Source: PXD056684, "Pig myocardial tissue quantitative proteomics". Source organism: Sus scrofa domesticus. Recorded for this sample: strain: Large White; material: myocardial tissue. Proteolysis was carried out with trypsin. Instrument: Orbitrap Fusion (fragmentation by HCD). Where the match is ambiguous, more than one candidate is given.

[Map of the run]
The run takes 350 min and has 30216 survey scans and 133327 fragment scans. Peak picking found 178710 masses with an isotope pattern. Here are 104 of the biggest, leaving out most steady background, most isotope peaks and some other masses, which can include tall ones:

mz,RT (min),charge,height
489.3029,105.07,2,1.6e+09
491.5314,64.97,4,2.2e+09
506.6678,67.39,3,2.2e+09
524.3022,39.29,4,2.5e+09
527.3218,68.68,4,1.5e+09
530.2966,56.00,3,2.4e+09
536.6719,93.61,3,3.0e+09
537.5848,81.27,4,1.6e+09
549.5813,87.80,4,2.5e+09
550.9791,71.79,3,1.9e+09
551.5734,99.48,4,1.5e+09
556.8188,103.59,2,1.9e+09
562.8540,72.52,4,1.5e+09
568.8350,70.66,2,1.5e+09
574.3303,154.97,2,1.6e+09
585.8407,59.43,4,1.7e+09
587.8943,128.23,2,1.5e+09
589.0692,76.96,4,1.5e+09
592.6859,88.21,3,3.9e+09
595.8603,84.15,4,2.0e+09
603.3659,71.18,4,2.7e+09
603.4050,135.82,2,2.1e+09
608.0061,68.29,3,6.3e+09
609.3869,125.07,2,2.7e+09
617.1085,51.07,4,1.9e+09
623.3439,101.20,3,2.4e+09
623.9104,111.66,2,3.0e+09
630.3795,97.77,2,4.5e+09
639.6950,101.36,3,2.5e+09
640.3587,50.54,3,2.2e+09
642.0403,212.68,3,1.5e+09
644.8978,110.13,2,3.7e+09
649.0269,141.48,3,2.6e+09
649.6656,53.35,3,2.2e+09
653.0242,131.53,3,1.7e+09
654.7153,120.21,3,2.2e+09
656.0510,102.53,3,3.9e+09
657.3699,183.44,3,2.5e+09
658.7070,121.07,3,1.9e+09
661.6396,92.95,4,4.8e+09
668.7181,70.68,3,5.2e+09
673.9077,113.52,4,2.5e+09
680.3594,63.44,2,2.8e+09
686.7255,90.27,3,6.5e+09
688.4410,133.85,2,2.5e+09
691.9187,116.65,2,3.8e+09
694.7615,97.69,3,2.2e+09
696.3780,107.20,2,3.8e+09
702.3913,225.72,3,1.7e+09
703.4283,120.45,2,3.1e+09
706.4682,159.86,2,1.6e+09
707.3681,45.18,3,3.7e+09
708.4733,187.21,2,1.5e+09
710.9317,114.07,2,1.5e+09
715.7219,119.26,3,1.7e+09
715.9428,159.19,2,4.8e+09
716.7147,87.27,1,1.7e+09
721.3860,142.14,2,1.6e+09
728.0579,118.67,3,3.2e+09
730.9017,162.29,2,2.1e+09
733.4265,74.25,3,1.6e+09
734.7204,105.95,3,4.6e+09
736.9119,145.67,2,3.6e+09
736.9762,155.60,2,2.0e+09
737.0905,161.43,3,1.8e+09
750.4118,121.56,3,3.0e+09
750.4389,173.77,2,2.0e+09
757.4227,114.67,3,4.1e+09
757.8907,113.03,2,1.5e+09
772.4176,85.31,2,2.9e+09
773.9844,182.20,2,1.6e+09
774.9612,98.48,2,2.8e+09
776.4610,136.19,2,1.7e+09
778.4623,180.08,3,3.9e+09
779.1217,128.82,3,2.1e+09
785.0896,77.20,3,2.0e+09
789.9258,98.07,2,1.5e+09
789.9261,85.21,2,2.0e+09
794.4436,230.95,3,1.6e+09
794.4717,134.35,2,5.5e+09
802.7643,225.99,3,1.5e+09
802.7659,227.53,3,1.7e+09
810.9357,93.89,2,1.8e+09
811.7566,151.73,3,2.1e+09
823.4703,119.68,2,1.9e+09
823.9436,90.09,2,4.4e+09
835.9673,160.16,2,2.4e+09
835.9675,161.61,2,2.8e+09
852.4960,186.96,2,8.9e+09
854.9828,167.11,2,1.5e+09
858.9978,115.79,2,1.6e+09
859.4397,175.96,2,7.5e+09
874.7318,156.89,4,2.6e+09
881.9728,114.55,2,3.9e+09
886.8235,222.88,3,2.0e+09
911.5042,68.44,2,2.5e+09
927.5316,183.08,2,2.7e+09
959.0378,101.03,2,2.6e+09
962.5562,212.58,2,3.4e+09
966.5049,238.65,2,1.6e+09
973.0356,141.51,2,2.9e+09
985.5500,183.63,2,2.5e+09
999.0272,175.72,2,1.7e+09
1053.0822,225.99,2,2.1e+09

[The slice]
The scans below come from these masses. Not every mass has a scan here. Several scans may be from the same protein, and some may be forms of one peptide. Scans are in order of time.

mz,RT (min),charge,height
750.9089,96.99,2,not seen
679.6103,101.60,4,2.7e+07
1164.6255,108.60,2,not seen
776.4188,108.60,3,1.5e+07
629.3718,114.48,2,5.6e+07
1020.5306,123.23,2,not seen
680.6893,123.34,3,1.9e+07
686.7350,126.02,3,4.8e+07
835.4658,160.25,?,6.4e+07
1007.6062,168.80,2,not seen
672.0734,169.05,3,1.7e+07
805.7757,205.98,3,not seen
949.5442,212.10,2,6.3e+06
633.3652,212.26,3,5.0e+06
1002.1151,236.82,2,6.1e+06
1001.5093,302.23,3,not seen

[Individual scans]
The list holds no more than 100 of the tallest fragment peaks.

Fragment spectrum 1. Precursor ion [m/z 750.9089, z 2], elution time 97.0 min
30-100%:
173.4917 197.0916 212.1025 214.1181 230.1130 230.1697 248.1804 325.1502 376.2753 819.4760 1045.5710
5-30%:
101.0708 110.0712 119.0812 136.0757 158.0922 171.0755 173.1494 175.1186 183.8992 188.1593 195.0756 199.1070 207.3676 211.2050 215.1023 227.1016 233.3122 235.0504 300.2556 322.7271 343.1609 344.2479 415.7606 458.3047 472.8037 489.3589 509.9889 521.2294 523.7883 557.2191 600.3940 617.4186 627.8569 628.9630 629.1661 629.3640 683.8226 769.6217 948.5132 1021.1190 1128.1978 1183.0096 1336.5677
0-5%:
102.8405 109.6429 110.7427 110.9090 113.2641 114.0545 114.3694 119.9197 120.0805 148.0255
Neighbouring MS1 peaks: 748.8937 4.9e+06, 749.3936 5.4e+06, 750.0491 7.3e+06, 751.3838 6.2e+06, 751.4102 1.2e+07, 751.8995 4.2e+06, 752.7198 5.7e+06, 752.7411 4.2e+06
Leading candidate: [Acetyl]-ATQIPESDQIK[TMT6plex]
How sure: 99%
Other possibilities: none
Protein: Mitochondrial import inner membrane translocase subunit (TIMM9, F1SSK4)
Peak identities:
1045.5710 y7
230.1697 tag ion
376.2753 y1
325.1502 b3-H2O
197.0916 b2-H2O
819.4760 y5
617.4186 y3
343.1609 b3
489.3589 y2
215.1023 b2
600.3940 y3-NH3
948.5132 y6
101.0708 imm. Q
557.2191 int(PESDQ)
114.0545 b1

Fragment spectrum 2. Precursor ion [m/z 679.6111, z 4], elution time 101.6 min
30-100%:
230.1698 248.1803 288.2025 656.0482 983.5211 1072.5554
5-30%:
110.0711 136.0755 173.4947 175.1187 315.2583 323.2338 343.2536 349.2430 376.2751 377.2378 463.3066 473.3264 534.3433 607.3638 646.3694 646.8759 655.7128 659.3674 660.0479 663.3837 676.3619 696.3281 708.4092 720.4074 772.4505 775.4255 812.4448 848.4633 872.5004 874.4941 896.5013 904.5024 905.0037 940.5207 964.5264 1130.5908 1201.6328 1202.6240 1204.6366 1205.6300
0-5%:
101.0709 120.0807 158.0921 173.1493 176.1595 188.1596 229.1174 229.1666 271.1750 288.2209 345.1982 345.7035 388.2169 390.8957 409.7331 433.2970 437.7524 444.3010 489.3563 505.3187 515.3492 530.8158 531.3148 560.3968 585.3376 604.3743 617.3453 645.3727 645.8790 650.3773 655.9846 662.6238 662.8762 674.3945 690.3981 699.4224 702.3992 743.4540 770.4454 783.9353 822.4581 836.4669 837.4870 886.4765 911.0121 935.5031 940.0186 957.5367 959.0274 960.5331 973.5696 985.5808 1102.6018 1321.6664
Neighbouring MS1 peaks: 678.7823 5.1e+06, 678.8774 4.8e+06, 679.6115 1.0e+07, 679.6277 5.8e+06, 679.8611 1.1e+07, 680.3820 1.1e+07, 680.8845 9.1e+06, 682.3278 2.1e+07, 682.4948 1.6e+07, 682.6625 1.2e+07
Leading candidate: not identified

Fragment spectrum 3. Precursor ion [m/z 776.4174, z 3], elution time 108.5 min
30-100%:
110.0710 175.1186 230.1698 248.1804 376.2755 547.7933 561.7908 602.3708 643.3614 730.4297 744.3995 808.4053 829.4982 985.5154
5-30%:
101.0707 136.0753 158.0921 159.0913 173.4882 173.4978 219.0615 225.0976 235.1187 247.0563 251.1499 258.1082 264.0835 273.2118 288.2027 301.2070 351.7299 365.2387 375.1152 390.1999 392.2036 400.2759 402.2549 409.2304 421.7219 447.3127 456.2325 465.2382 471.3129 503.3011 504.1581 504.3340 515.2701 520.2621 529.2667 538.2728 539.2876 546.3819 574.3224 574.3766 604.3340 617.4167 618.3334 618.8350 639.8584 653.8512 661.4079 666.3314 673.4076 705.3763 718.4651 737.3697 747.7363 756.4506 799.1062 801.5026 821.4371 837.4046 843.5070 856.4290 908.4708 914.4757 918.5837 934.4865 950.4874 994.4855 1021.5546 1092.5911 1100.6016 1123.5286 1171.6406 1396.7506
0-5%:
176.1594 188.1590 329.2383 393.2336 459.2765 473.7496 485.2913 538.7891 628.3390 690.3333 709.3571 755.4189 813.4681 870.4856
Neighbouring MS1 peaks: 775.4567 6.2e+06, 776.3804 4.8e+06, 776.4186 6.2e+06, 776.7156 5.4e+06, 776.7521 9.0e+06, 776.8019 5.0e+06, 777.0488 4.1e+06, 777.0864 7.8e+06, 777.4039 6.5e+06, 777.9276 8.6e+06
Leading candidate: [TMT6plex]-AVAGDLGGDHLALSC[Carbamidomethyl]DVAK[TMT6plex]
How sure: 99%
Other possibilities: none
Protein: 3-oxoacyl-[acyl-carrier-protein] reductase (CBR4, A0A8D0R983)
Peak identities:
230.1698 tag ion
110.0710 imm. H
985.5154 b9
561.7908 b10++
376.2755 y1
643.3614 b5
908.4708 y6
301.2070 b1
653.8512 b12++
447.3127 y2
1092.5911 y8
546.3819 y3
1021.5546 y7
618.8350 b11++ M+1
618.3334 b11++
821.4371 y5
273.2118 a1
661.4079 y4
400.2759 b2
756.4506 b6
471.3129 b3
813.4681 b7
870.4856 b8

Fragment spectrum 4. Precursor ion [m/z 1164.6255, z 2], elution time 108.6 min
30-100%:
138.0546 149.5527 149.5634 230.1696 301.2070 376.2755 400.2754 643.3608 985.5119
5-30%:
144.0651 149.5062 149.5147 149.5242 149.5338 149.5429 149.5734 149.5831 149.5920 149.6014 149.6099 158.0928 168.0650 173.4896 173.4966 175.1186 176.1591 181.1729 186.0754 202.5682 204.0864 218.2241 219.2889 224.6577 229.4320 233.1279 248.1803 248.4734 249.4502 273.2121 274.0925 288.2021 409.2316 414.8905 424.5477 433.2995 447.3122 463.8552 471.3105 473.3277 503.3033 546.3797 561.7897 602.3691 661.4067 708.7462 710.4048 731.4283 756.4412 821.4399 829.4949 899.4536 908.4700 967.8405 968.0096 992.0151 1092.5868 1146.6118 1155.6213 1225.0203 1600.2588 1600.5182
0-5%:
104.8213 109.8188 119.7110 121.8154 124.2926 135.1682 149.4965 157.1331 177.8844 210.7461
Leading candidate: [TMT6plex]-AVAGDLGGDHLALSC[Carbamidomethyl]DVAK[TMT6plex] via the M+1 peak
How sure: 99%
Other possibilities: none
Protein: 3-oxoacyl-[acyl-carrier-protein] reductase (CBR4, A0A8D0R983)
Peak identities:
230.1696 tag ion
376.2755 y1
643.3608 b5
301.2070 b1
400.2754 b2
985.5119 b9
546.3797 y3
447.3122 y2
273.2121 a1
471.3105 b3
908.4700 y6
1092.5868 y8
756.4412 b6
561.7897 b10++
661.4067 y4
821.4399 y5

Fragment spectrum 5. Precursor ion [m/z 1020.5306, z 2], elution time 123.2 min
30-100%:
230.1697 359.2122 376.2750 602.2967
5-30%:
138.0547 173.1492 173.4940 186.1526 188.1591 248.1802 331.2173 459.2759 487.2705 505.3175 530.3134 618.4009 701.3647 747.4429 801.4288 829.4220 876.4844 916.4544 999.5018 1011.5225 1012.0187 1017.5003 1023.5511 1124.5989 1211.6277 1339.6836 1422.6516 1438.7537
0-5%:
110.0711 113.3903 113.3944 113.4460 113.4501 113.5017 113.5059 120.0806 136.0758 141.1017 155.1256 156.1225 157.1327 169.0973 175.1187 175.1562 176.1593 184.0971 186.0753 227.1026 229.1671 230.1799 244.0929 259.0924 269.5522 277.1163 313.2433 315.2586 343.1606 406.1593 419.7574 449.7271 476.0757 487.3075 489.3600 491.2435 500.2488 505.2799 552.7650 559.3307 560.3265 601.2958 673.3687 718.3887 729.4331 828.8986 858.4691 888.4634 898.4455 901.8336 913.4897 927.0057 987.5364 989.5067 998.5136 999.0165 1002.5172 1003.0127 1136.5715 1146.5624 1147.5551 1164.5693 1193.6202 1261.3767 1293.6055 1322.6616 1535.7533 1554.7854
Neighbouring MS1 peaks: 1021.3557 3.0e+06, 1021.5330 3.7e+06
Leading candidate: [TMT6plex]-EQDVQSTFEEIEK[TMT6plex]
How sure: 99%
Other possibilities: none
Protein: 3-oxoacyl-[acyl-carrier-protein] reductase (CBR4, A0A8D0R983)
Peak identities:
602.2967 b3
230.1697 tag ion
376.2750 y1
359.2122 b1
701.3647 b4
505.3175 y2
829.4220 b5
618.4009 y3
1012.0187 parent-NH3++
487.2705 b2
331.2173 a1
747.4429 y4
1023.5511 y6
1211.6277 y8
876.4844 y5
916.4544 b6
1011.5225 parent-H2O++
1124.5989 y7
1017.5003 b7
459.2759 a2
1339.6836 y9
801.4288 a5
1438.7537 y10
1422.6516 b10
1164.5693 b8
673.3687 a4
1293.6055 b9
1322.6616 y9-NH3
989.5067 a7
120.0806 imm. F
729.4331 y4-H2O
487.3075 y2-H2O
898.4455 b6-H2O
888.4634 a6
343.1606 int(QDV)
259.0924 int(EE)
858.4691 y5-H2O
406.1593 int(FEE)
1146.5624 b8-H2O
1193.6202 y8-H2O
277.1163 int(FE)
244.0929 int(QD)
1136.5715 a8

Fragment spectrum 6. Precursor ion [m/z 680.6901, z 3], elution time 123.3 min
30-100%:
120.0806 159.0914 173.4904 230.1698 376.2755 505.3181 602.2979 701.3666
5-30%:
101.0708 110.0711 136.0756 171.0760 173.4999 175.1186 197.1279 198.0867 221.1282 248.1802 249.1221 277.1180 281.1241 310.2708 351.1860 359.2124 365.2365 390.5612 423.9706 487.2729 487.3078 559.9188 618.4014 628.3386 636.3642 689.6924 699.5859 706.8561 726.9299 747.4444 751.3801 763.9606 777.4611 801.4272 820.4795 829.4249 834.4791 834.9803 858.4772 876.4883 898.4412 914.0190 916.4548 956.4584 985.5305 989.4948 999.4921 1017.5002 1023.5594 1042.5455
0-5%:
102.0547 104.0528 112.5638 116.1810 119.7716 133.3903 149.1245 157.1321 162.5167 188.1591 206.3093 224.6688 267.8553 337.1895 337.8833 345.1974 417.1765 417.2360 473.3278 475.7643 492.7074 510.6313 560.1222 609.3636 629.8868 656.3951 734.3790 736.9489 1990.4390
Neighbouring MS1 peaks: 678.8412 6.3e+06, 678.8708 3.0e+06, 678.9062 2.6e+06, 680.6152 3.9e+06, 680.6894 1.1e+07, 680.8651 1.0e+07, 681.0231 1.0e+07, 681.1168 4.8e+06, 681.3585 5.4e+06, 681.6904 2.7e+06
The same neutral mass as scan 5, at another charge and at about the same time. Shared peaks include scan 5's b6, b7, y1, y2, y3, y4, y5 and y6.
Leading candidate: [TMT6plex]-EQDVQSTFEEIEK[TMT6plex]
How sure: 99%
Other possibilities: none
Protein: 3-oxoacyl-[acyl-carrier-protein] reductase (CBR4, A0A8D0R983)
Peak identities:
505.3181 y2
602.2979 b3
376.2755 y1
230.1698 tag ion
701.3666 b4
120.0806 imm. F
829.4249 b5
618.4014 y3
487.3078 y2-H2O
277.1180 int(FE)
876.4883 y5
747.4444 y4
999.4921 b7-H2O
898.4412 b6-H2O
359.2124 b1
249.1221 int(TF)
487.2729 b2
1023.5594 y6
916.4548 b6
101.0708 imm. Q
1017.5002 b7
221.1282 int(TF-CO)
858.4772 y5-H2O
801.4272 a5
102.0547 imm. E

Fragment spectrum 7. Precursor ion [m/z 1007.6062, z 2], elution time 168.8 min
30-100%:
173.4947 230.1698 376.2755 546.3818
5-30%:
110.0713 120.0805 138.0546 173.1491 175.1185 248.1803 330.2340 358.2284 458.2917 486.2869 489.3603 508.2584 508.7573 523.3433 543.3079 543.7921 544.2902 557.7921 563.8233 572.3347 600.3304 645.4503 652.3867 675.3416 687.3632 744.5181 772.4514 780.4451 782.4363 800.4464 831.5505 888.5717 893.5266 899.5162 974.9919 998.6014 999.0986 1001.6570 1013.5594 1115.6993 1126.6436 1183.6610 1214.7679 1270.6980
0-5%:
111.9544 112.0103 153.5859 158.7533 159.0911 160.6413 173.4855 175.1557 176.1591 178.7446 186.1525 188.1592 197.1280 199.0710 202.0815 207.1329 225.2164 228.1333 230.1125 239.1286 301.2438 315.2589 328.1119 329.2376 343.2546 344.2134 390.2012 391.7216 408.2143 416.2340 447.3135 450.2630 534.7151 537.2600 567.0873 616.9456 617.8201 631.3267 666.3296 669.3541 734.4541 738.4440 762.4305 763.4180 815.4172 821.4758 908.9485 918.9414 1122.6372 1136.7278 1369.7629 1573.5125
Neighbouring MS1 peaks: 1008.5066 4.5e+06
Leading candidate: [TMT6plex]-QQGGSIVNIGSVVGLK[TMT6plex]
How sure: 99%
Other possibilities: none
Protein: 3-oxoacyl-[acyl-carrier-protein] reductase (CBR4, A0A8D0R983)
Peak identities:
230.1698 tag ion
376.2755 y1
546.3818 y3
358.2284 b1
888.5717 y7
800.4464 b6
687.3632 b5
1013.5594 b8
899.5162 b7
645.4503 y4
999.0986 parent-NH3++
486.2869 b2
330.2340 a1
1126.6436 b9
489.3603 y2
1115.6993 y9
831.5505 y6
772.4514 a6
1001.6570 y8
1214.7679 y10
744.5181 y5
543.3079 b3
600.3304 b4
458.2917 a2
1270.6980 b11
1183.6610 b10
782.4363 b6-H2O
998.6014 parent-H2O++
228.1333 int(NI)
1369.7629 b12
669.3541 b5-H2O
202.0815 int(GGS)
Likely also present: [TMT6plex]-RADGANSNVFSM[Oxidation]FEQTQIQEFK[TMT6plex] [z=3] - y2 523.3433, b3 572.3347, y3 652.3867, y4 780.4451, y5 893.5266, y7 1122.6372

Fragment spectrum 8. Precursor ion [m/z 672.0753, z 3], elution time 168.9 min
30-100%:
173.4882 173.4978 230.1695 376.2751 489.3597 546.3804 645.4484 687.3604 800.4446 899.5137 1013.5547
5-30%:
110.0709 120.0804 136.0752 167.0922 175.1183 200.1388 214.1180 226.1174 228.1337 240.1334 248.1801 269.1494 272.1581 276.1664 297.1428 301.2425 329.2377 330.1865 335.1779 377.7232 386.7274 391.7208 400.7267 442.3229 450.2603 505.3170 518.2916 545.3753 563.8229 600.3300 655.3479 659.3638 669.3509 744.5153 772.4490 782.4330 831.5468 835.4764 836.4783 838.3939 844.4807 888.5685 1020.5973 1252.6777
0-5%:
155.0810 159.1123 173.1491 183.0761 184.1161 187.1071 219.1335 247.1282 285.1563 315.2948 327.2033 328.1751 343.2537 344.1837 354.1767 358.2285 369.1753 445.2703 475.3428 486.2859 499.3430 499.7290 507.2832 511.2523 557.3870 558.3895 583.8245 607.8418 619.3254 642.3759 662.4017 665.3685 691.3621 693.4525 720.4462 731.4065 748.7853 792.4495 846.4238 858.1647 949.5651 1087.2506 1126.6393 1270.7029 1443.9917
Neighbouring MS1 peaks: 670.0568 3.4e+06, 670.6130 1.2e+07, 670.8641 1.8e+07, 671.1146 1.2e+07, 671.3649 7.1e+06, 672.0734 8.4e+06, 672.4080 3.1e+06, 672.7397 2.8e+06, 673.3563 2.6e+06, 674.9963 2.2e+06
The same neutral mass as scan 7, in a different charge state and at about the same time. The peaks in common include that scan's b11, y1, y2, y3, y4, y5, y6 and y7.
Leading candidate: [TMT6plex]-QQGGSIVNIGSVVGLK[TMT6plex]
How sure: 99%
Other possibilities: none
Protein: 3-oxoacyl-[acyl-carrier-protein] reductase (CBR4, A0A8D0R983)
Peak identities:
546.3804 y3
800.4446 b6
645.4484 y4
376.2751 y1
687.3604 b5
1013.5547 b8
230.1695 tag ion
899.5137 b7
489.3597 y2
888.5685 y7
669.3509 b5-H2O
214.1180 int(VN)
782.4330 b6-H2O
228.1337 int(NI)
659.3638 a5
200.1388 int(NI-CO)
772.4490 a6
600.3300 b4
831.5468 y6
1252.6777 b11-H2O
744.5153 y5
358.2285 b1
159.1123 int(SV-CO)
486.2859 b2
327.2033 int(IVN)
285.1563 int(NIG)
1126.6393 b9
1270.7029 b11
187.1071 int(SV)

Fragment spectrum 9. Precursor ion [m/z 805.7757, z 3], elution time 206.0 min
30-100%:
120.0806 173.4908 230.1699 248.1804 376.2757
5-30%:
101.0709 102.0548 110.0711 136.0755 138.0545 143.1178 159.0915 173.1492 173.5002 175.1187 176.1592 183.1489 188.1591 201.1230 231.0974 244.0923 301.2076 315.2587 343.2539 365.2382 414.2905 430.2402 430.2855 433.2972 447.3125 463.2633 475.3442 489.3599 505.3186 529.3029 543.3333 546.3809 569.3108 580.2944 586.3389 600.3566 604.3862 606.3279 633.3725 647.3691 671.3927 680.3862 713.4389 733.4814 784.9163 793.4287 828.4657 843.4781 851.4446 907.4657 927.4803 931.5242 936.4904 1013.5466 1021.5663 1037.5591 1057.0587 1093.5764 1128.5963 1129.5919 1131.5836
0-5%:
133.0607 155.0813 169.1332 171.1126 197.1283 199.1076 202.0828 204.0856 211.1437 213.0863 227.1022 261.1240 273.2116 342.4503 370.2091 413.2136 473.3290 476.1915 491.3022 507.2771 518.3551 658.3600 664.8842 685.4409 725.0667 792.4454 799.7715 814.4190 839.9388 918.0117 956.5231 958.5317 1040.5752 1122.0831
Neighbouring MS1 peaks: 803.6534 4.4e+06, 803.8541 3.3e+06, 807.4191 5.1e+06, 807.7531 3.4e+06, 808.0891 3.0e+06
Leading candidate: [TMT6plex]-ALEGLDQGITEILMNRPSAR via the M+2 peak
How sure: 99%
Other possibilities: none
Protein: Enoyl-CoA hydratase domain containing 2 (ECHDC2, A0A5G2R939)
Peak identities:
230.1699 tag ion
793.4287 y14++
175.1187 y1
828.4657 b6
430.2402 y4
600.3566 b4
1013.5466 b8
543.3333 b3
713.4389 b5
301.2076 b1
529.3029 y9++
102.0548 imm. E
414.2905 b2
784.9163 y14-NH3++
101.0709 imm. Q
569.3108 y5-NH3
927.4803 y8-NH3
586.3389 y5
1057.0587 y19++
956.5231 b7
1040.5752 y9-NH3
273.2116 a1
413.2136 y4-NH3
685.4409 a5

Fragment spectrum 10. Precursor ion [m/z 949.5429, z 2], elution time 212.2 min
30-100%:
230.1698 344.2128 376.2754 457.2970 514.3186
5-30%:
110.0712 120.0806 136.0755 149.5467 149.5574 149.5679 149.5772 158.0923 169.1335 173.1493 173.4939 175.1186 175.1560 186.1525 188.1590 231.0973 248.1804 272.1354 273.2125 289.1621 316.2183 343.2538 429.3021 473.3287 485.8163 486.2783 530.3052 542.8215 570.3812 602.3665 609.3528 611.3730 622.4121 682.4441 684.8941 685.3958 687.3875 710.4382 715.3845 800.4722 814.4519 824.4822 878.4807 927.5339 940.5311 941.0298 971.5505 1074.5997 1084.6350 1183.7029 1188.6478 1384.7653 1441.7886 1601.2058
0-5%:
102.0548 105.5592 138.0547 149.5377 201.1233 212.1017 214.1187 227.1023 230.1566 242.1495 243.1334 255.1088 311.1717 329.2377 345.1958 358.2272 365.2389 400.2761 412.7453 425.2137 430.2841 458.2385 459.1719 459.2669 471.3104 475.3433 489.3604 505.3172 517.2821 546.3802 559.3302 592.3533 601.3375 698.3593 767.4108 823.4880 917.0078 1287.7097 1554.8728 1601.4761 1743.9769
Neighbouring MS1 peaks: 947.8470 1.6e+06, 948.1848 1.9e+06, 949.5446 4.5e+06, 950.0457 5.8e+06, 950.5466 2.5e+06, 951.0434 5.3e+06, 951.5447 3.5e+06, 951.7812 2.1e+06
Leading candidate: [TMT6plex]-NLGPVNFLVNAAGINR
How sure: 99%
Other possibilities: none
Protein: 3-oxoacyl-[acyl-carrier-protein] reductase (CBR4, A0A8D0R983)
Peak identities:
230.1698 tag ion
344.2128 b1
514.3186 b3
457.2970 b2
941.0298 parent-NH3++
429.3021 a2
175.1186 y1
1441.7886 y14
120.0806 imm. F
824.4822 b6
316.2183 a1
1384.7653 y13
1188.6478 y11
814.4519 y8
715.3845 y7
710.4382 b5
272.1354 y2-NH3
927.5339 y9
682.4441 a5
971.5505 b7
1084.6350 b8
1074.5997 y10
1183.7029 b9
940.5311 parent-H2O++
611.3730 b4
289.1621 y2
158.0923 y1-NH3
530.3052 y5
1554.8728 y15
601.3375 y6
311.1717 int(PVN)
214.1187 int(VN)
698.3593 y7-NH3
242.1495 int(AGI)
459.2669 y4
1287.7097 y12
458.2385 int(PVNF)

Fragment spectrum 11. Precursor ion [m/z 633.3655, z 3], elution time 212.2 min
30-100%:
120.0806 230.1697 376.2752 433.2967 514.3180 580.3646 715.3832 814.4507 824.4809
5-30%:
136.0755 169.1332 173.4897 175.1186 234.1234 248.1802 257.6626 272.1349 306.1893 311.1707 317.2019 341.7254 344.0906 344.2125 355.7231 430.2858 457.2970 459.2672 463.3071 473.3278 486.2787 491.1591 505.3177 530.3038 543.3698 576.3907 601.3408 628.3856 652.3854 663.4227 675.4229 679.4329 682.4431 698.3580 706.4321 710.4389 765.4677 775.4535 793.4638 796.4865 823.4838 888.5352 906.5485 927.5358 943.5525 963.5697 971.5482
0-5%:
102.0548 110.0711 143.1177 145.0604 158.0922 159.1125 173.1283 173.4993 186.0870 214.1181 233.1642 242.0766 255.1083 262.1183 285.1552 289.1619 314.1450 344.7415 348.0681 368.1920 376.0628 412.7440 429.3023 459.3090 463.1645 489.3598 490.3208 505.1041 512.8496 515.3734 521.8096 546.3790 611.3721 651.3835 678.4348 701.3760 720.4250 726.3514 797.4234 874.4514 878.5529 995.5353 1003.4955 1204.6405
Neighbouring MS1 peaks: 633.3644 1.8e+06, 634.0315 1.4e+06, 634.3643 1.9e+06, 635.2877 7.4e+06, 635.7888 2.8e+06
The same neutral mass as scan 10, in a different charge state and at about the same time. The peaks in common include scan 10's y1, y2, y4, y5, y6, y7, y8 and y9.
Leading candidate: [TMT6plex]-NLGPVNFLVNAAGINR
How sure: 99%
Other possibilities: none
Protein: 3-oxoacyl-[acyl-carrier-protein] reductase (CBR4, A0A8D0R983)
Peak identities:
120.0806 imm. F
514.3180 b3
824.4809 b6
715.3832 y7
814.4507 y8
230.1697 tag ion
710.4389 b5
971.5482 b7
530.3038 y5
344.2125 b1
459.2672 y4
175.1186 y1
601.3408 y6
457.2970 b2
682.4431 a5
927.5358 y9
272.1349 y2-NH3
311.1707 int(PVN)
234.1234 int(NF-CO)
943.5525 a7
698.3580 y7-NH3
796.4865 a6
158.0922 y1-NH3
314.1450 int(NAAG)
797.4234 y8-NH3
186.0870 int(NA)
285.1552 int(VNA)
429.3023 a2
289.1619 y2
611.3721 b4
262.1183 int(NF)
368.1920 int(GPVN)
214.1181 int(VN)

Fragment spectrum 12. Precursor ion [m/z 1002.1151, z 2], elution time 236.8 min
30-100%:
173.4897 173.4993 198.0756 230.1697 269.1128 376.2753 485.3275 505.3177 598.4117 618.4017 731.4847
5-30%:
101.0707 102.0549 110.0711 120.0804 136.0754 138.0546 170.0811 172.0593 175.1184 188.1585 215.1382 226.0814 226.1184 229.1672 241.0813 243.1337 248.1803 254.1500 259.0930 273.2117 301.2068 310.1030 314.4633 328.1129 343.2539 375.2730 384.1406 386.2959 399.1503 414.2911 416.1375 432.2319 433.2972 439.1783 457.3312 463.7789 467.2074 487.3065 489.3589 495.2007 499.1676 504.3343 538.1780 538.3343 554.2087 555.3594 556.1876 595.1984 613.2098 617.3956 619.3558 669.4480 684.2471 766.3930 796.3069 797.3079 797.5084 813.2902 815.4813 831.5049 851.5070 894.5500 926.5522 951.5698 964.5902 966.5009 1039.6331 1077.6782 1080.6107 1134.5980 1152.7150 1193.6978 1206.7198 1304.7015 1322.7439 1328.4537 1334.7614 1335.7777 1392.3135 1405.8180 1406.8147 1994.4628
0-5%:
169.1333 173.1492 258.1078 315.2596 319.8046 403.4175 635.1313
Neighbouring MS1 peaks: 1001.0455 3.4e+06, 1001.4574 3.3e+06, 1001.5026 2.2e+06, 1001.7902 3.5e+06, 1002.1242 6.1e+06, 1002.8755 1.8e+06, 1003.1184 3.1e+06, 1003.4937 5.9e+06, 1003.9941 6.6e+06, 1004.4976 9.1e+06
Leading candidate: [TMT6plex]-ALALAQEILPQAPIAVR
How sure: 99%
Other possibilities: none
Protein: Enoyl-CoA hydratase domain containing 2 (ECHDC2, A0A5G2R939)
Peak identities:
230.1697 tag ion
485.3275 b3
598.4117 b4
301.2068 b1
414.2911 b2
851.5070 y8
926.5522 b7
669.4480 b5
175.1184 y1
1039.6331 b8
964.5902 y9
273.2117 a1
1077.6782 y10
1206.7198 y11
386.2959 a2
1152.7150 b9
1406.8147 y13 M+1
797.5084 b6
538.3343 y5-NH3
555.3594 y5
457.3312 a3
102.0549 imm. E
1405.8180 y13
101.0707 imm. Q

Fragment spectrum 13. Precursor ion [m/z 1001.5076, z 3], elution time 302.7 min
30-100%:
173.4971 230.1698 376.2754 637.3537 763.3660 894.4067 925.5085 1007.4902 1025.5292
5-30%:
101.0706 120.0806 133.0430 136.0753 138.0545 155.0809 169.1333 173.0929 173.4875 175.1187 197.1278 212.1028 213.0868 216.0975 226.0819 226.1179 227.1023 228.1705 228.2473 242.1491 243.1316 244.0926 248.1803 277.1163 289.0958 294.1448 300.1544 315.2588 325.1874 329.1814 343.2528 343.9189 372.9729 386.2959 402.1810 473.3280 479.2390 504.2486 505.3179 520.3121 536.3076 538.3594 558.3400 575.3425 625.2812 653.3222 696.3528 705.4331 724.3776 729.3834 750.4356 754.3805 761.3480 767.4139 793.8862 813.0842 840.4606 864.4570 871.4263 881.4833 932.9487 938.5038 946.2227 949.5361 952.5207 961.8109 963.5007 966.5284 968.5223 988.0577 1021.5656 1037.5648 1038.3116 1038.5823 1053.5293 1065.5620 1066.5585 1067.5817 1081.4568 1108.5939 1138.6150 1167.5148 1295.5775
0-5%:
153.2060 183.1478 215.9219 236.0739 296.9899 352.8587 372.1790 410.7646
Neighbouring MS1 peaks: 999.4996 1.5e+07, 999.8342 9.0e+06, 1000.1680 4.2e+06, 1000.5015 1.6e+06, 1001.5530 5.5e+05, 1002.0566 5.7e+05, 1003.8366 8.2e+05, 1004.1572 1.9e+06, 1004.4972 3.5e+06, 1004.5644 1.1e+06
Leading candidate: [TMT6plex]-TSTEDMLC[Carbamidomethyl]QLQTNLLGSMLTC[Carbamidomethyl]K[TMT6plex]
How sure: 99%
Other possibilities: none
Protein: 3-oxoacyl-[acyl-carrier-protein] reductase (CBR4, A0A8D0R983)
Peak identities:
376.2754 y1
230.1698 tag ion
763.3660 b5
894.4067 b6
1025.5292 y7
1007.4902 b7
637.3537 y3
750.4356 y4
1138.6150 y8
1167.5148 b8
536.3076 y2
881.4833 y5
101.0706 imm. Q
402.1810 int(LC[Carbamidomethyl]Q)
329.1814 int(TNL)
1295.5775 b9
864.4570 y5-NH3
133.0430 imm. C(cam)

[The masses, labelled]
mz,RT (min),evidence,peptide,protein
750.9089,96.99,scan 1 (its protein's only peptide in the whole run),[Acetyl]-ATQIPESDQIK[TMT6plex],TIMM9 (rests on one peptide)
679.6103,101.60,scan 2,unlabelled,-
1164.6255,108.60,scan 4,[TMT6plex]-AVAGDLGGDHLALSC[Carbamidomethyl]DVAK[TMT6plex] via the M+1 peak,CBR4
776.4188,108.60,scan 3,[TMT6plex]-AVAGDLGGDHLALSC[Carbamidomethyl]DVAK[TMT6plex],CBR4
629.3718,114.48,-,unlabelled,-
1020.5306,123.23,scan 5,[TMT6plex]-EQDVQSTFEEIEK[TMT6plex],CBR4
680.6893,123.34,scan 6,[TMT6plex]-EQDVQSTFEEIEK[TMT6plex],CBR4
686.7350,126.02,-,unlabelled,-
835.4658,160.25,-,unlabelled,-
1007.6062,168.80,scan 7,[TMT6plex]-QQGGSIVNIGSVVGLK[TMT6plex],CBR4
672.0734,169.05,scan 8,[TMT6plex]-QQGGSIVNIGSVVGLK[TMT6plex],CBR4
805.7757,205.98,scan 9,[TMT6plex]-ALEGLDQGITEILMNRPSAR via the M+2 peak,ECHDC2
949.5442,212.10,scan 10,[TMT6plex]-NLGPVNFLVNAAGINR,CBR4
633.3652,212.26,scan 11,[TMT6plex]-NLGPVNFLVNAAGINR,CBR4
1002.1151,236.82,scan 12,[TMT6plex]-ALALAQEILPQAPIAVR,ECHDC2
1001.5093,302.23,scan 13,[TMT6plex]-TSTEDMLC[Carbamidomethyl]QLQTNLLGSMLTC[Carbamidomethyl]K[TMT6plex],CBR4

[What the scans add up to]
- Scans 3, 4, 5, 6, 7, 8, 10, 11 and 13: 5 peptides of 3-oxoacyl-[acyl-carrier-protein] reductase (CBR4, A0A8D0R983). These scans cover residues 41-88, 95-116 and 125-140 of its 237 residues.
- Scans 9 and 12: 2 peptides of Enoyl-CoA hydratase domain containing 2 (ECHDC2, A0A5G2R939). These scans cover residues 35-54 and 225-241 of its 324 residues.